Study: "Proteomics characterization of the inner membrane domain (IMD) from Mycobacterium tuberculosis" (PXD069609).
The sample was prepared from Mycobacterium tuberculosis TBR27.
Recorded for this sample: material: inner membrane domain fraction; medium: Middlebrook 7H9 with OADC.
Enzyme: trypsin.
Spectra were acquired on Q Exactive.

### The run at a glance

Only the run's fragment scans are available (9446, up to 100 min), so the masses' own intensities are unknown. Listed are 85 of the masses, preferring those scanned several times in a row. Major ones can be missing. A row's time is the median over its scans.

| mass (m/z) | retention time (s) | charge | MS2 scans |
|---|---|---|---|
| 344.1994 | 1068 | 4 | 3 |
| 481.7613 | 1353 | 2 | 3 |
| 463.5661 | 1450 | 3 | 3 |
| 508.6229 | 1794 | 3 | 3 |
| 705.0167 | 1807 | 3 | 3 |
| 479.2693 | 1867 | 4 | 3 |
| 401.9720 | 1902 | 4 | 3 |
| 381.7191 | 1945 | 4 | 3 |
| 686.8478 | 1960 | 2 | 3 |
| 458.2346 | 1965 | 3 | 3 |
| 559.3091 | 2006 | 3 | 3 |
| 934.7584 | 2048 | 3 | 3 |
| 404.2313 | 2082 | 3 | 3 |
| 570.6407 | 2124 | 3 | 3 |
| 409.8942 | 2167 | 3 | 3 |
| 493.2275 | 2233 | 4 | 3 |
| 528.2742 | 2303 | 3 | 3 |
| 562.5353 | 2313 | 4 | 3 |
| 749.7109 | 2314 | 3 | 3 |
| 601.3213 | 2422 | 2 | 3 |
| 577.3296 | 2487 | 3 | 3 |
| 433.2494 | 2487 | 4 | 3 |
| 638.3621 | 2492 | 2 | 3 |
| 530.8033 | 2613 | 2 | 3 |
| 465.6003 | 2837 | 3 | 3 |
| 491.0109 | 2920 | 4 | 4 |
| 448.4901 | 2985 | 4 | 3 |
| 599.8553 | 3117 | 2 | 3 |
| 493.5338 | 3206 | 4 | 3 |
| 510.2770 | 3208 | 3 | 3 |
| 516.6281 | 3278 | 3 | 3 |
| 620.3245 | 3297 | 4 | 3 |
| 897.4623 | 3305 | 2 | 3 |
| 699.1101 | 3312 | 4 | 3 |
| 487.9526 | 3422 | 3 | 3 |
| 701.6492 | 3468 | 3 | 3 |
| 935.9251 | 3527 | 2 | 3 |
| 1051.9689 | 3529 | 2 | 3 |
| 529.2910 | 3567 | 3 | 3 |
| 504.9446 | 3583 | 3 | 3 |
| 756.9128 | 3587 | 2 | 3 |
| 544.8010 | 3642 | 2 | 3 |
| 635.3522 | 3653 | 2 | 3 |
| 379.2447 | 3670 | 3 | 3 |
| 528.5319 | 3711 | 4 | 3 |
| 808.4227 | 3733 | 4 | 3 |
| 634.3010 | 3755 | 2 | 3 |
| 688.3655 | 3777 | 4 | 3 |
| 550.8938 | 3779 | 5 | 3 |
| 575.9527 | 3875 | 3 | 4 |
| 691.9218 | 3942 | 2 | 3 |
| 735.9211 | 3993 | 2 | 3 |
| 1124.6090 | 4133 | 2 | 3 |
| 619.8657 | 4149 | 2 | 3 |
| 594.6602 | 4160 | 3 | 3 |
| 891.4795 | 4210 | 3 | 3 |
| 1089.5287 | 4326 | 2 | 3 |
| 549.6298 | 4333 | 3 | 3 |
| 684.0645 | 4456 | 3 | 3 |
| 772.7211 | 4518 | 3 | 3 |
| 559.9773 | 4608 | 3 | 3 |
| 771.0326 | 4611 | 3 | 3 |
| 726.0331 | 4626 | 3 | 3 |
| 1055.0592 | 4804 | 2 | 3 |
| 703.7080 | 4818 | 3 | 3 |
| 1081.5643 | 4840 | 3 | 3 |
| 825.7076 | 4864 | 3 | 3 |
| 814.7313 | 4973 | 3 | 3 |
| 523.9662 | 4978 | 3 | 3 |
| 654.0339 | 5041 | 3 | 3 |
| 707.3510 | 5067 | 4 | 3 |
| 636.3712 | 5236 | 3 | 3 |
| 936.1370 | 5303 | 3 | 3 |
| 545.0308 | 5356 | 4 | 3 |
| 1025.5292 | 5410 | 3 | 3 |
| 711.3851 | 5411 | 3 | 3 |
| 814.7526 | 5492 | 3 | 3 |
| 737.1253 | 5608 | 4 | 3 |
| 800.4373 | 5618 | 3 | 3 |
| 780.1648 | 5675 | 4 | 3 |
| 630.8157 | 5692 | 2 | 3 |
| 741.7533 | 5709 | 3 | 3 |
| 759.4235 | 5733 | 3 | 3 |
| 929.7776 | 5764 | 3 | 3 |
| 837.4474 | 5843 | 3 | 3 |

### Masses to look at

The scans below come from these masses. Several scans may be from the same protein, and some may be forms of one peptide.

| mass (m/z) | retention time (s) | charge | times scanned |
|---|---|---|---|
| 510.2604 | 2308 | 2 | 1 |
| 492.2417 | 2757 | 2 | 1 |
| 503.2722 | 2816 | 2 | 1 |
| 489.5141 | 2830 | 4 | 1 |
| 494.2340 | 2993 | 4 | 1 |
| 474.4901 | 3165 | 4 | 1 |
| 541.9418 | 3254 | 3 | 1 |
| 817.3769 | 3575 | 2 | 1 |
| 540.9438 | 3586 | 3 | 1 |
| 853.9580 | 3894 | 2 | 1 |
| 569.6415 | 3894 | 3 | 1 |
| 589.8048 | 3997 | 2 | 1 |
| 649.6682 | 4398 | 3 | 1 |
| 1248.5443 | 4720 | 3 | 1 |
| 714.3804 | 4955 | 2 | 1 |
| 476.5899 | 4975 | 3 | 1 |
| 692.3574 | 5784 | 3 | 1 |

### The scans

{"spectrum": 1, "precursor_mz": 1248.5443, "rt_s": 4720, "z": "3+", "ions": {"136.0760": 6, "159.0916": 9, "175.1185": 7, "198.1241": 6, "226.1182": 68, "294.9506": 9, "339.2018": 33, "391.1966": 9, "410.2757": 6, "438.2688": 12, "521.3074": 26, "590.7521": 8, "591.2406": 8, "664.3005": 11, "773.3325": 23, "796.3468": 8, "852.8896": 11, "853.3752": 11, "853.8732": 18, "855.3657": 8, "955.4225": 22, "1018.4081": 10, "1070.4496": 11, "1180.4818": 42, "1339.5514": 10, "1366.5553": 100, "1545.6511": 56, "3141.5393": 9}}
Interpreted peaks:
- y1, 175.1185
- y3, 391.1966
- y5, 664.3005
- y7, 955.4225
- y8, 1070.4496
- y12, 1545.6511
- y12 2+, 773.3325
- b10, 1180.4818
- b10 2+, 590.7521
- b11, 1366.5553
- b13 2+, 796.3468
- b14 2+, 852.8896
- y9-NH3 2+, 591.2406
- int(PQ-CO), 198.1241
- int(PQ), 226.1182
- int(PQL), 339.2018
- int(PQLV), 438.2688
- imm. Y, 136.0760
- imm. W, 159.0916
Call: DATDEERAEYWPQLVTMYPSYQDYQSWTDR [high]
Protein: Deazaflavin-dependent nitroreductase (ddn, P9WP15)

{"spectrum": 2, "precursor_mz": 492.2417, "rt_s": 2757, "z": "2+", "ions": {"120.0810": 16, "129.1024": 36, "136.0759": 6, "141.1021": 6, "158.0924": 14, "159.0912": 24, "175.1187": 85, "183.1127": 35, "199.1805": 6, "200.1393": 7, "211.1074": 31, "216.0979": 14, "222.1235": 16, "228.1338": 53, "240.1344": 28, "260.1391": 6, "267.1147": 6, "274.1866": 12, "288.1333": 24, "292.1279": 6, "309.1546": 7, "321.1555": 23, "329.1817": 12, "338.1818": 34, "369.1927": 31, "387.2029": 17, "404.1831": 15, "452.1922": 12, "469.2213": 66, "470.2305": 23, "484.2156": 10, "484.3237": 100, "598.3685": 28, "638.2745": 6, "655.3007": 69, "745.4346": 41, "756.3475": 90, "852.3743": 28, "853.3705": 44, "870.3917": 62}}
Interpreted peaks:
- y1, 175.1187
- y2, 338.1818
- y3, 469.2213
- y4, 655.3007
- y5, 756.3475
- y6, 870.3917
- b2, 228.1338
- b3, 329.1817
- y1-NH3, 158.0924
- y2-NH3, 321.1555
- y3-NH3, 452.1922
- y4-NH3, 638.2745
- y6-H2O, 852.3743
- y6-NH3, 853.3705
- b2-NH3, 211.1074
- a2, 200.1393
- int(NT), 216.0979
- int(TW-CO), 260.1391
- int(TW), 288.1333
- imm. Y, 136.0759
- imm. W, 159.0912
- y3 iso1, 470.2305
Call: INTWMYR [very high]
Protein: Deazaflavin-dependent nitroreductase (ddn, P9WP15)

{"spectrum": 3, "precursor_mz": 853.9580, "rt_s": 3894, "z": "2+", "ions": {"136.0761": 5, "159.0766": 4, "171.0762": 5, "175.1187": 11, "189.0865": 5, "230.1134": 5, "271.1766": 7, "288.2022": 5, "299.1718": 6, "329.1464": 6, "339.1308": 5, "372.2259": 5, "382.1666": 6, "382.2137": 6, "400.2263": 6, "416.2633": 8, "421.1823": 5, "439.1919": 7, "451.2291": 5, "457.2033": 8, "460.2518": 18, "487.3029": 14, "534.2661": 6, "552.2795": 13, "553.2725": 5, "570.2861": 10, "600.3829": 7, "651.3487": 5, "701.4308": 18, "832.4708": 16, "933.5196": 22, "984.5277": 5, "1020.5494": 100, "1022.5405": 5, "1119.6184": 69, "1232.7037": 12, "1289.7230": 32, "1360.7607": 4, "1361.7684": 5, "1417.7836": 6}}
Interpreted peaks:
- y1, 175.1187
- y2, 288.2022
- y3, 416.2633
- y4, 487.3029
- y5, 600.3829
- y6, 701.4308
- y7, 832.4708
- y8, 933.5196
- y9, 1020.5494
- y10, 1119.6184
- y11, 1232.7037
- y12, 1289.7230
- y13, 1360.7607
- y14, 1417.7836
- b2, 189.0865
- y2-NH3, 271.1766
- b2-H2O, 171.0762
- b4-H2O, 329.1464
- b6-H2O, 457.2033
- b7-H2O, 570.2861
- int(TG), 159.0766
- int(TGA), 230.1134
- int(GAGL), 299.1718
- y13 iso1, 1361.7684
Call: TSTGAGLVSTMTLAQLR [very high]
Protein: Probable glycerophosphodiester phosphodiesterase 1 (glpQ1, P9WMU3)

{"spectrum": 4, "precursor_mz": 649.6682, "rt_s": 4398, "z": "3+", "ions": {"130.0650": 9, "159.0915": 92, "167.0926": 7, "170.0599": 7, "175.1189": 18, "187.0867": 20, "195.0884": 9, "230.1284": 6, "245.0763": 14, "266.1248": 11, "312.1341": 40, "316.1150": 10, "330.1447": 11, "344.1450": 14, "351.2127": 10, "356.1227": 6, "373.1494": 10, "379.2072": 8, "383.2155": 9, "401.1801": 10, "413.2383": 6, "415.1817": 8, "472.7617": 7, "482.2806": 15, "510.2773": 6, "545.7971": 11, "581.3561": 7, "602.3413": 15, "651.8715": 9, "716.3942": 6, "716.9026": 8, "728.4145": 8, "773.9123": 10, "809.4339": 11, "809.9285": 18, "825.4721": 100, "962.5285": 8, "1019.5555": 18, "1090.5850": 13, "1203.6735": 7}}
Interpreted peaks:
- y1, 175.1189
- y3, 383.2155
- y4, 482.2806
- y5, 581.3561
- y6, 728.4145
- y7, 825.4721
- y7 2+, 413.2383
- y8, 962.5285
- y9, 1019.5555
- y9 2+, 510.2773
- y10, 1090.5850
- y10 2+, 545.7971
- y11, 1203.6735
- y11 2+, 602.3413
- y12 2+, 651.8715
- y13 2+, 716.3942
- y14 2+, 773.9123
- y15 2+, 809.4339
- b2, 330.1447
- b3, 401.1801
- b2-H2O, 312.1341
- int(GH-CO), 167.0926
- int(GH), 195.0884
- int(DE), 245.0763
- int(AGH), 266.1248
- int(ADE), 316.1150
- int(DEV), 344.1450
- int(WAD), 373.1494
- int(LAGH), 379.2072
- int(ADEV), 415.1817
- imm. W, 159.0915
- y13 2+ iso1, 716.9026
- y15 2+ iso1, 809.9285
Call: [Acetyl]-TWADEVLAGHPFVVAHR [very high]
Protein: Probable glycerophosphodiester phosphodiesterase 1 (glpQ1, P9WMU3)

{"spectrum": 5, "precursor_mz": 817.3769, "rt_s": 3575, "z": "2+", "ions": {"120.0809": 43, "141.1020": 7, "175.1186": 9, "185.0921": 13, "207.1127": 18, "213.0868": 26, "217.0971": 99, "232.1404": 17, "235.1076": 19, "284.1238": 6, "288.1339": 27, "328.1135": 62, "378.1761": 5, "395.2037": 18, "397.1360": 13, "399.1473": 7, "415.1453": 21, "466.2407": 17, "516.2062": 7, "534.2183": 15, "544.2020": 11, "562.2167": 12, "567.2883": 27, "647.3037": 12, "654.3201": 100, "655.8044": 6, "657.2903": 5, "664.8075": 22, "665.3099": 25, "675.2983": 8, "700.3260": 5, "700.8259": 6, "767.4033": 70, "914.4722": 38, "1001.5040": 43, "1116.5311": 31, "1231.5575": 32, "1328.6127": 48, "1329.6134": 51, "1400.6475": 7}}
Interpreted peaks:
- y1, 175.1186
- y2, 232.1404
- y3, 395.2037
- y4, 466.2407
- y5, 567.2883
- y6, 654.3201
- y7, 767.4033
- y8, 914.4722
- y9, 1001.5040
- y10, 1116.5311
- y11, 1231.5575
- y12, 1328.6127
- y12 2+, 664.8075
- y13 2+, 700.3260
- b2, 235.1076
- y3-NH3, 378.1761
- y12-H2O 2+, 655.8044
- b2-H2O, 217.0971
- b3-H2O, 288.1339
- a2, 207.1127
- int(PD-CO), 185.0921
- int(PD), 213.0868
- int(APD), 284.1238
- int(PDD), 328.1135
- int(APDD), 399.1473
- int(PDDS), 415.1453
- int(PDDSF), 562.2167
- int(PDDSFL), 675.2983
- imm. F, 120.0809
- y12 2+ iso1, 665.3099
- y13 2+ iso1, 700.8259
- y12 iso1, 1329.6134
Call: FSAPDDSFLSTAYGR [very high]
Protein: L-gulono-1,4-lactone dehydrogenase (Rv1771, P9WIT3)

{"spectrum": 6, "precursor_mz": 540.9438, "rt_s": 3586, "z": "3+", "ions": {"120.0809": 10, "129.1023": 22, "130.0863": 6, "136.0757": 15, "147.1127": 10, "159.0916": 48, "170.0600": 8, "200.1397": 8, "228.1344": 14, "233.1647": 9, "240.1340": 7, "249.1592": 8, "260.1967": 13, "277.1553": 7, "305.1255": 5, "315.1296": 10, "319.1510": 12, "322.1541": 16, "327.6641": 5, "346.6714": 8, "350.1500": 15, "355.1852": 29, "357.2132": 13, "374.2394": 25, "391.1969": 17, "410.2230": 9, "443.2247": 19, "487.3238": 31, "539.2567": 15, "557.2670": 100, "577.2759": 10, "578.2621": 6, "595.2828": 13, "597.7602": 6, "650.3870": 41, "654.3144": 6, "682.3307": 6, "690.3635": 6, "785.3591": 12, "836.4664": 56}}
Interpreted peaks:
- y1, 147.1127
- y2, 260.1967
- y3, 374.2394
- y4, 487.3238
- y5, 650.3870
- y6, 836.4664
- b4, 315.1296
- b5, 443.2247
- b6, 557.2670
- b7, 654.3144
- b7 2+, 327.6641
- b8, 785.3591
- y1-H2O, 129.1023
- y1-NH3, 130.0863
- y3-NH3, 357.2132
- y6-NH3 2+, 410.2230
- b6-H2O, 539.2567
- b7-NH3 2+, 319.1510
- int(LN-CO), 200.1397
- int(LN), 228.1344
- int(YL-CO), 249.1592
- int(YL), 277.1553
- int(WY-CO), 322.1541
- int(WY), 350.1500
- int(YLN), 391.1969
- int(WYLN), 577.2759
- imm. Y, 136.0757
- imm. W, 159.0916
Call: GGAEKNPMWYLNLK [very high]
Protein: Deazaflavin-dependent nitroreductase (ddn, P9WP15)

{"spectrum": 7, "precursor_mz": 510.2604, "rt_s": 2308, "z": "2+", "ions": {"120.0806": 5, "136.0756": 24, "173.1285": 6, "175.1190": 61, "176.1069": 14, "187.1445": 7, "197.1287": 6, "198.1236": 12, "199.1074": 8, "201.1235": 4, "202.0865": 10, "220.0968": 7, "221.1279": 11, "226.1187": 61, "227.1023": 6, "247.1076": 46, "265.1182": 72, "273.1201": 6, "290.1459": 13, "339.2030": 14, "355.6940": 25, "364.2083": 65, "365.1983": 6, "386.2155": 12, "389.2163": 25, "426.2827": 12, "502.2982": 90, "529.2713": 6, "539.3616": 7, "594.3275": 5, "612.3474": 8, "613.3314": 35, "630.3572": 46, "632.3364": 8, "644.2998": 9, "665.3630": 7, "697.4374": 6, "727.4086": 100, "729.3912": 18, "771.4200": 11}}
Interpreted peaks:
- y1, 175.1190
- y2, 290.1459
- y3, 389.2163
- y4, 502.2982
- y5, 630.3572
- y6, 727.4086
- y6 2+, 364.2083
- y2-NH3, 273.1201
- y5-H2O, 612.3474
- y5-NH3, 613.3314
- y6-NH3 2+, 355.6940
- a2, 265.1182
- int(PQ-CO), 198.1236
- int(PQ), 226.1187
- int(PQL), 339.2030
- imm. Y, 136.0756
Call: EYPQLVDR [very high]
Protein: Probable glycerophosphodiester phosphodiesterase 1 (glpQ1, P9WMU3)

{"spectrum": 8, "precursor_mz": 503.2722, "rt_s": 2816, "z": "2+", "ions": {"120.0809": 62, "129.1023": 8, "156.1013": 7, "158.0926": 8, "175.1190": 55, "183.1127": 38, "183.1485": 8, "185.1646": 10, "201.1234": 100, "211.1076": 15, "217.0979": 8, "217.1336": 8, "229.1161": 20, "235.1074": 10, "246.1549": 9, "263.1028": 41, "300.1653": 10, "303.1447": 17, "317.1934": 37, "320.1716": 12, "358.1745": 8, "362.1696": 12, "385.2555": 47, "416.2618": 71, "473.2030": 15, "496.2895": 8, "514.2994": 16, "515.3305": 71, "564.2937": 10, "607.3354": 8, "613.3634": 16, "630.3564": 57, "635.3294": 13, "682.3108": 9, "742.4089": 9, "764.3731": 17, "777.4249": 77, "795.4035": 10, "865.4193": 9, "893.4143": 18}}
Interpreted peaks:
- y1, 175.1190
- y2, 246.1549
- y3, 317.1934
- y4, 416.2618
- y5, 515.3305
- y6, 630.3564
- y7, 777.4249
- b2, 229.1161
- y1-NH3, 158.0926
- y3-NH3, 300.1653
- b2-H2O, 211.1076
- b3-H2O, 358.1745
- b4-H2O, 473.2030
- a2, 201.1234
- int(FD-CO), 235.1074
- int(FD), 263.1028
- int(VFD), 362.1696
- imm. F, 120.0809
Call: EVFDVVAAR [very high]
Protein: PemK-like protein (CAB90_02699, A0A2I7W9G0)
Looks chimeric with: YRPFAEEVEPIR/3 at m/z 502.60, with b2 320.1716, y3 385.2555, y4 514.2994, b4 564.2937, y5 613.3634, b5 635.3294, y6 742.4089, b6 764.3731, b7 893.4143

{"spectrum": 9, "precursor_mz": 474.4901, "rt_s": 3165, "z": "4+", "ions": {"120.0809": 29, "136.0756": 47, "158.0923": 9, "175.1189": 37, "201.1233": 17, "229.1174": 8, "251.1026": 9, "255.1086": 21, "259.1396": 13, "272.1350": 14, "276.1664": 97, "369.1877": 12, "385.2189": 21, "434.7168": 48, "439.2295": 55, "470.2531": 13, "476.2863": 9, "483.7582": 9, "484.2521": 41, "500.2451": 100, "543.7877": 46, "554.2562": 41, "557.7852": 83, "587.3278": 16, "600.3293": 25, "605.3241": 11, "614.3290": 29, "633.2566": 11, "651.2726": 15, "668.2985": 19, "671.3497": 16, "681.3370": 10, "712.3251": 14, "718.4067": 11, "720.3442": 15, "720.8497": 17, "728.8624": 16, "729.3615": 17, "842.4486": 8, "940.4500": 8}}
Interpreted peaks:
- y1, 175.1189
- y2, 276.1664
- y3, 439.2295
- y4, 554.2562
- y5, 668.2985
- b2, 272.1350
- b3, 385.2189
- b4, 500.2451
- b6, 712.3251
- b7 2+, 434.7168
- b8 2+, 484.2521
- b9 2+, 557.7852
- b10 2+, 614.3290
- b11 2+, 671.3497
- b12 2+, 728.8624
- y1-NH3, 158.0923
- y2-NH3, 259.1396
- y5-NH3, 651.2726
- b2-NH3, 255.1086
- b10-H2O 2+, 605.3241
- b12-NH3 2+, 720.3442
- int(LD-CO), 201.1233
- int(LD), 229.1174
- int(PDR), 369.1877
- imm. F, 120.0809
- imm. Y, 136.0756
- b12-NH3 2+ iso1, 720.8497
- b12 2+ iso1, 729.3615
Call: DRLDPDRVFLNDYTR [very high]
Protein: L-gulono-1,4-lactone dehydrogenase (Rv1771, P9WIT3)

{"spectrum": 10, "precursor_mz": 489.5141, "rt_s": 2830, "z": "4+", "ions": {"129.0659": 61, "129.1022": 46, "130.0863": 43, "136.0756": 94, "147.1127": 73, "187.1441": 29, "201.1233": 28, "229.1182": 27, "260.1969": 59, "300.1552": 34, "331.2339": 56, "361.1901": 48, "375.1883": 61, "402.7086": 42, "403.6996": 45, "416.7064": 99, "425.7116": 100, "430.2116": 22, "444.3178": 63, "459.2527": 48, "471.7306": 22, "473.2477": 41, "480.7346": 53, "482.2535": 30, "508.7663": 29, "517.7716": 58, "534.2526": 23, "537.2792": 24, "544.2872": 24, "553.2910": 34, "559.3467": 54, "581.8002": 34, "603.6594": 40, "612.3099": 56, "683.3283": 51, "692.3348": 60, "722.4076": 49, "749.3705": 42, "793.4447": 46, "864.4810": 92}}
Interpreted peaks:
- y1, 147.1127
- y2, 260.1969
- y3, 331.2339
- y4, 444.3178
- y5, 559.3467
- y6, 722.4076
- y7, 793.4447
- y8, 864.4810
- b2, 129.0659
- b12 2+, 581.8002
- y1-H2O, 129.1022
- y1-NH3, 130.0863
- b9-H2O 2+, 430.2116
- b10-H2O 2+, 480.7346
- b11-H2O 2+, 537.2792
- int(DL-CO), 201.1233
- int(DL), 229.1182
- int(DLA), 300.1552
- imm. Y, 136.0756
Call: GASAARPEHTLAAYDLALK [very high]
Protein: Probable glycerophosphodiester phosphodiesterase 1 (glpQ1, P9WMU3)

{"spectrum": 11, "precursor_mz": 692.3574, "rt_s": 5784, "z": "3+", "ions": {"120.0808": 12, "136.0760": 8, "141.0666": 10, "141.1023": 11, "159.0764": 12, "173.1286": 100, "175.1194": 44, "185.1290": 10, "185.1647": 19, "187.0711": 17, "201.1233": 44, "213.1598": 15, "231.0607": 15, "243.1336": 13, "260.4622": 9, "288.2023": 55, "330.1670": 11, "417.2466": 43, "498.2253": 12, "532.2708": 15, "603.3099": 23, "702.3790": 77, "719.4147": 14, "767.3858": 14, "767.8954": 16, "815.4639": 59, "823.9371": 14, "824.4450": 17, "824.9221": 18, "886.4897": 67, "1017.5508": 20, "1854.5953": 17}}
Interpreted peaks:
- y1, 175.1194
- y3, 417.2466
- y4, 532.2708
- y5, 603.3099
- y6, 702.3790
- y7, 815.4639
- y9, 1017.5508
- b2, 201.1233
- b3, 330.1670
- a2, 173.1286
- int(AS-H2O), 141.0666
- int(AS), 159.0764
- int(AI), 185.1290
- int(IV-CO), 185.1647
- int(AD), 187.0711
- int(IV), 213.1598
- int(IE), 243.1336
Call: TVEVTADAASIMAIVADIER [very high]
Protein: Cyclase (TB18.1, L7W1Q6)

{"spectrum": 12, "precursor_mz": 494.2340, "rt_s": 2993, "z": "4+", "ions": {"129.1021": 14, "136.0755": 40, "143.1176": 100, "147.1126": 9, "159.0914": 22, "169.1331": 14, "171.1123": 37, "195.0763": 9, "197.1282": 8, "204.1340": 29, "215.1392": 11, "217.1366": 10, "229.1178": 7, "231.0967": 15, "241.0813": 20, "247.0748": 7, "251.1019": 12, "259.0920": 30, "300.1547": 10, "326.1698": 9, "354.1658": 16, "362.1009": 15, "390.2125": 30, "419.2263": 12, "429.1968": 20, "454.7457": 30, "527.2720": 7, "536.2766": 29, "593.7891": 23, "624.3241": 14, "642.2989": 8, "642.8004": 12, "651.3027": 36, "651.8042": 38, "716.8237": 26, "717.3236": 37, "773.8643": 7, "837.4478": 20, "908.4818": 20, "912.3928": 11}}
Interpreted peaks:
- y1, 147.1126
- y2, 204.1340
- y3, 390.2125
- y4, 527.2720
- y5, 624.3241
- y7, 837.4478
- y7 2+, 419.2263
- y8, 908.4818
- y8 2+, 454.7457
- y9 2+, 536.2766
- y10 2+, 593.7891
- y11 2+, 651.3027
- y12 2+, 716.8237
- b2, 171.1123
- b3, 300.1547
- b4, 429.1968
- y1-H2O, 129.1021
- y11-H2O 2+, 642.2989
- a2, 143.1176
- int(VE), 229.1178
- int(EE-CO), 231.0967
- int(EE-H2O), 241.0813
- int(MD), 247.0748
- int(EE), 259.0920
- int(MDD), 362.1009
- imm. Y, 136.0755
- imm. W, 159.0914
- y11-H2O 2+ iso1, 642.8004
- y11 2+ iso1, 651.8042
- y12 2+ iso1, 717.3236
Call: AVEEIMDDYAGRPHWGK [very high]
Protein: L-gulono-1,4-lactone dehydrogenase (Rv1771, P9WIT3)

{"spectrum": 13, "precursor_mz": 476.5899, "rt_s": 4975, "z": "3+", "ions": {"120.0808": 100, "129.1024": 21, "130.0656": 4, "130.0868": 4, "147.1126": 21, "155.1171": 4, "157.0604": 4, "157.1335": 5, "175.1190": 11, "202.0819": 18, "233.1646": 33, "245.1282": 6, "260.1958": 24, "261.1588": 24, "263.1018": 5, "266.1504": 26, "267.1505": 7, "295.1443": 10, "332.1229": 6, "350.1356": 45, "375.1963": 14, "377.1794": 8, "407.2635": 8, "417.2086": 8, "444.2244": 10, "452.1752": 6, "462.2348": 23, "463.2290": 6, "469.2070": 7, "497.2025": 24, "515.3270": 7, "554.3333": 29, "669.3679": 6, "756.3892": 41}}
Interpreted peaks:
- y1, 147.1126
- y2, 260.1958
- y3, 407.2635
- y4, 554.3333
- y5, 669.3679
- y6, 756.3892
- b2, 261.1588
- b3, 375.1963
- b4, 462.2348
- y1-H2O, 129.1024
- y1-NH3, 130.0868
- b4-H2O, 444.2244
- a2, 233.1646
- int(NS), 202.0819
- int(DF), 263.1018
- int(FF-CO), 267.1505
- int(FF), 295.1443
- int(SDF-H2O), 332.1229
- int(SDF), 350.1356
- int(SDFF), 497.2025
- imm. F, 120.0808
Call: FLNSPLSDFFIK [very high]
Protein: Deazaflavin-dependent nitroreductase (ddn, P9WP15)

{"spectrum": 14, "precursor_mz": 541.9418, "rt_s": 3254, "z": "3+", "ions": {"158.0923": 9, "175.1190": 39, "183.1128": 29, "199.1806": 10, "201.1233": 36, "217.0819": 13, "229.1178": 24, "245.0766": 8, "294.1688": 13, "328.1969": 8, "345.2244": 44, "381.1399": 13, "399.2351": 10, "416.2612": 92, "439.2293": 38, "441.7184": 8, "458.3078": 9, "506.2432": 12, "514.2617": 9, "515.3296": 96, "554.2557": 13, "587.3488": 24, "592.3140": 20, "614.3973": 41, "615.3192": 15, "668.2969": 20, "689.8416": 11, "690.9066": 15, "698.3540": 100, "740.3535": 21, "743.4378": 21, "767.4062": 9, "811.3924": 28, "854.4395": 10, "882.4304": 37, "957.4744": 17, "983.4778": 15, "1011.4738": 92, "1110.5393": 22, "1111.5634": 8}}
Relative to scan 9, the neutral mass is about 271.13 Da lighter. The peaks in common include that scan's y1, y3, y4 and y5. Shifted by that mass: scan 9's b4 to 229.1178 (b2 here).
Interpreted peaks:
- y1, 175.1190
- y3, 439.2293
- y4, 554.2557
- y5, 668.2969
- y8 2+, 514.2617
- y9 2+, 592.3140
- y11 2+, 698.3540
- b2, 229.1178
- y1-NH3, 158.0923
- y11-NH3 2+, 689.8416
- a2, 201.1233
- int(PDRVF), 615.3192
Call: LDPDRVFLNDYTR [very high]
Protein: L-gulono-1,4-lactone dehydrogenase (Rv1771, P9WIT3)
Looks chimeric with: DELRPEAAEVVAGLR/3 at m/z 542.29, with b2 245.0766, y3 345.2244, y4 416.2612, y5 515.3296, y6 614.3973, b6 740.3535, y7 743.4378, b7 811.3924, b8 882.4304, b9 1011.4738, b10 1110.5393

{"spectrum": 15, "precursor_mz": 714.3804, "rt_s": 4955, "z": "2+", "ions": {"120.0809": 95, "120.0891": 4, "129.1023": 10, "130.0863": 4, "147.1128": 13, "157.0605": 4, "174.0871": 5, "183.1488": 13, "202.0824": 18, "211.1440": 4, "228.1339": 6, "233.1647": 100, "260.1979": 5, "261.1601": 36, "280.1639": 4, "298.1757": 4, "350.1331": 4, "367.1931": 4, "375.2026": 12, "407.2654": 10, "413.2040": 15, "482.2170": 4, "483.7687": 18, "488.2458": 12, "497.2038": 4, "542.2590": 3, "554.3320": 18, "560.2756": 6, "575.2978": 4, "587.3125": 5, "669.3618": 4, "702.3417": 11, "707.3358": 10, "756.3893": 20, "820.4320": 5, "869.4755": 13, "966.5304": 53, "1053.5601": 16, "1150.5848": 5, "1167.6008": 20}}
The same neutral mass as scan 13, in a different charge state and at about the same time. The peaks in common include that scan's b2, b3, y1, y2, y3, y4, y5 and y6.
Interpreted peaks:
- y1, 147.1128
- y2, 260.1979
- y3, 407.2654
- y4, 554.3320
- y5, 669.3618
- y6, 756.3893
- y7, 869.4755
- y8, 966.5304
- y8 2+, 483.7687
- y9, 1053.5601
- y10, 1167.6008
- b2, 261.1601
- b3, 375.2026
- y1-H2O, 129.1023
- y1-NH3, 130.0863
- y10-H2O 2+, 575.2978
- b5-NH3, 542.2590
- a2, 233.1647
- int(NS-CO), 174.0871
- int(PL-CO), 183.1488
- int(NS), 202.0824
- int(PL), 211.1440
- int(LN), 228.1339
- int(SPL-H2O), 280.1639
- int(SPL), 298.1757
- int(SDF), 350.1331
- int(PLSD), 413.2040
- int(SDFF), 497.2038
- int(PLSDF), 560.2756
- int(PLSDFF), 707.3358
- imm. F, 120.0809
Call: FLNSPLSDFFIK [very high]
Protein: Deazaflavin-dependent nitroreductase (ddn, P9WP15)

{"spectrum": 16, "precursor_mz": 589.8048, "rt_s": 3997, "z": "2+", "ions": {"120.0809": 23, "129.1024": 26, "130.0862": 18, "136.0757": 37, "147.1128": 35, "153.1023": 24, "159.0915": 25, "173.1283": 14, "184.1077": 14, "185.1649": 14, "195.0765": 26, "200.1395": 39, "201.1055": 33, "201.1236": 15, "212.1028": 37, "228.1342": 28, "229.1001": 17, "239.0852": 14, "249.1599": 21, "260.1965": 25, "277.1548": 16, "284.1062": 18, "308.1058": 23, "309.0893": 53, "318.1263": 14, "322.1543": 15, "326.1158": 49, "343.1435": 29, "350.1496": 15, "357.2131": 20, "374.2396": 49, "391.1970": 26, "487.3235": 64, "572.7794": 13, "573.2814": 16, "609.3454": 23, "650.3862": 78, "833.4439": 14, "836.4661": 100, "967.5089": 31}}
Compared with scan 6, the neutral mass is about 442.21 Da lighter. Recurring here: scan 6's y1, y2, y3, y4, y5 and y6. Shifted by that mass: scan 6's b7 to 212.1028 (b2 here), b8 to 343.1435 (b3 here).
Interpreted peaks:
- y1, 147.1128
- y2, 260.1965
- y3, 374.2396
- y4, 487.3235
- y5, 650.3862
- y6, 836.4661
- y7, 967.5089
- b2, 212.1028
- b3, 343.1435
- y1-H2O, 129.1024
- y1-NH3, 130.0862
- y3-NH3, 357.2131
- b2-NH3, 195.0765
- b3-NH3, 326.1158
- a2, 184.1077
- int(LN-CO), 200.1395
- int(PM-CO), 201.1055
- int(LN), 228.1342
- int(PM), 229.1001
- int(YL-CO), 249.1599
- int(YL), 277.1548
- int(MW), 318.1263
- int(WY-CO), 322.1543
- int(WY), 350.1496
- int(YLN), 391.1970
- imm. Y, 136.0757
- imm. W, 159.0915
Call: NPMWYLNLK [very high]
Protein: Deazaflavin-dependent nitroreductase (ddn, P9WP15)

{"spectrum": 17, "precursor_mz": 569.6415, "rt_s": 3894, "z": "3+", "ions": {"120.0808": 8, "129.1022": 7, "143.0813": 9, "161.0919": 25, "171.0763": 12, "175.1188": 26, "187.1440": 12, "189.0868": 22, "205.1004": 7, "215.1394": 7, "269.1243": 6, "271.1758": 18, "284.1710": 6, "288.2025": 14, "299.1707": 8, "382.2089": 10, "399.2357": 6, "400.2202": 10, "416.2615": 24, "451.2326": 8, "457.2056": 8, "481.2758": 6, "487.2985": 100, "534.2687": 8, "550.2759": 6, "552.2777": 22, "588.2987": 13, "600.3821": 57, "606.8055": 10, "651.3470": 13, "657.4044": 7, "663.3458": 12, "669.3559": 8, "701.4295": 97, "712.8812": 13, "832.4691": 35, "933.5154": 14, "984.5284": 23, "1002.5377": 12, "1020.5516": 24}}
The same neutral mass as scan 3, at another charge and at about the same time. The peaks in common include that scan's y2, y3, y4, y5, y6, y7, y8 and y9.
Interpreted peaks:
- y1, 175.1188
- y2, 288.2025
- y3, 416.2615
- y4, 487.2985
- y5, 600.3821
- y6, 701.4295
- y7, 832.4691
- y8, 933.5154
- y9, 1020.5516
- b2, 189.0868
- b7, 588.2987
- y2-NH3, 271.1758
- y3-NH3, 399.2357
- y9-H2O, 1002.5377
- b2-H2O, 171.0763
- b6-H2O, 457.2056
- b8-H2O, 669.3559
- a2, 161.0919
- int(TL-CO), 187.1440
- int(TL), 215.1394
- int(GAGL), 299.1707
Call: TSTGAGLVSTMTLAQLR [very high]
Protein: Probable glycerophosphodiester phosphodiesterase 1 (glpQ1, P9WMU3)

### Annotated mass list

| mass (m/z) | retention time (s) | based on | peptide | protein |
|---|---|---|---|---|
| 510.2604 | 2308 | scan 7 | EYPQLVDR | glpQ1 |
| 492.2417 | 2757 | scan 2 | INTWMYR | ddn |
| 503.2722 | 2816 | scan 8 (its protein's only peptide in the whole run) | EVFDVVAAR | PemK-like protein (A0A2I7W9G0) (rests on one peptide) |
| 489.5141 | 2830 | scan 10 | GASAARPEHTLAAYDLALK | glpQ1 |
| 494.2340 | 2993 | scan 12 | AVEEIMDDYAGRPHWGK | Rv1771 |
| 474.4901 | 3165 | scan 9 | DRLDPDRVFLNDYTR | Rv1771 |
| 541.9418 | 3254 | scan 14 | LDPDRVFLNDYTR | Rv1771 |
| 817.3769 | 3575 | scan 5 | FSAPDDSFLSTAYGR | Rv1771 |
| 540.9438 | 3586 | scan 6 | GGAEKNPMWYLNLK | ddn |
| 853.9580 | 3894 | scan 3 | TSTGAGLVSTMTLAQLR | glpQ1 |
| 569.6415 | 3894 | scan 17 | TSTGAGLVSTMTLAQLR | glpQ1 |
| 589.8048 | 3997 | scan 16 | NPMWYLNLK | ddn |
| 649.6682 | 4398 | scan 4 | [Acetyl]-TWADEVLAGHPFVVAHR | glpQ1 |
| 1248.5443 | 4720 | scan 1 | DATDEERAEYWPQLVTMYPSYQDYQSWTDR | ddn |
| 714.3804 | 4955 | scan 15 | FLNSPLSDFFIK | ddn |
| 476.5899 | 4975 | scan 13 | FLNSPLSDFFIK | ddn |
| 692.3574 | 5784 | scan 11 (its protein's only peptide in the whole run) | TVEVTADAASIMAIVADIER | TB18.1 (rests on one peptide) |

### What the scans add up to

- Scans 1, 2, 6, 13, 15 and 16: 5 peptides of Deazaflavin-dependent nitroreductase (ddn, P9WP15). These scans cover residues 8-19, 24-30, 80-93 and 113-142 of its 151 residues.
- Scans 3, 4, 7, 10 and 17: 4 peptides of Probable glycerophosphodiester phosphodiesterase 1 (glpQ1, P9WMU3). These scans cover residues 2-37, 66-82 and 215-222 of its 274 residues.
- Scans 5, 9, 12 and 14: 4 peptides of L-gulono-1,4-lactone dehydrogenase (Rv1771, P9WIT3). These scans cover residues 334-348, 369-385 and 409-423 of its 428 residues.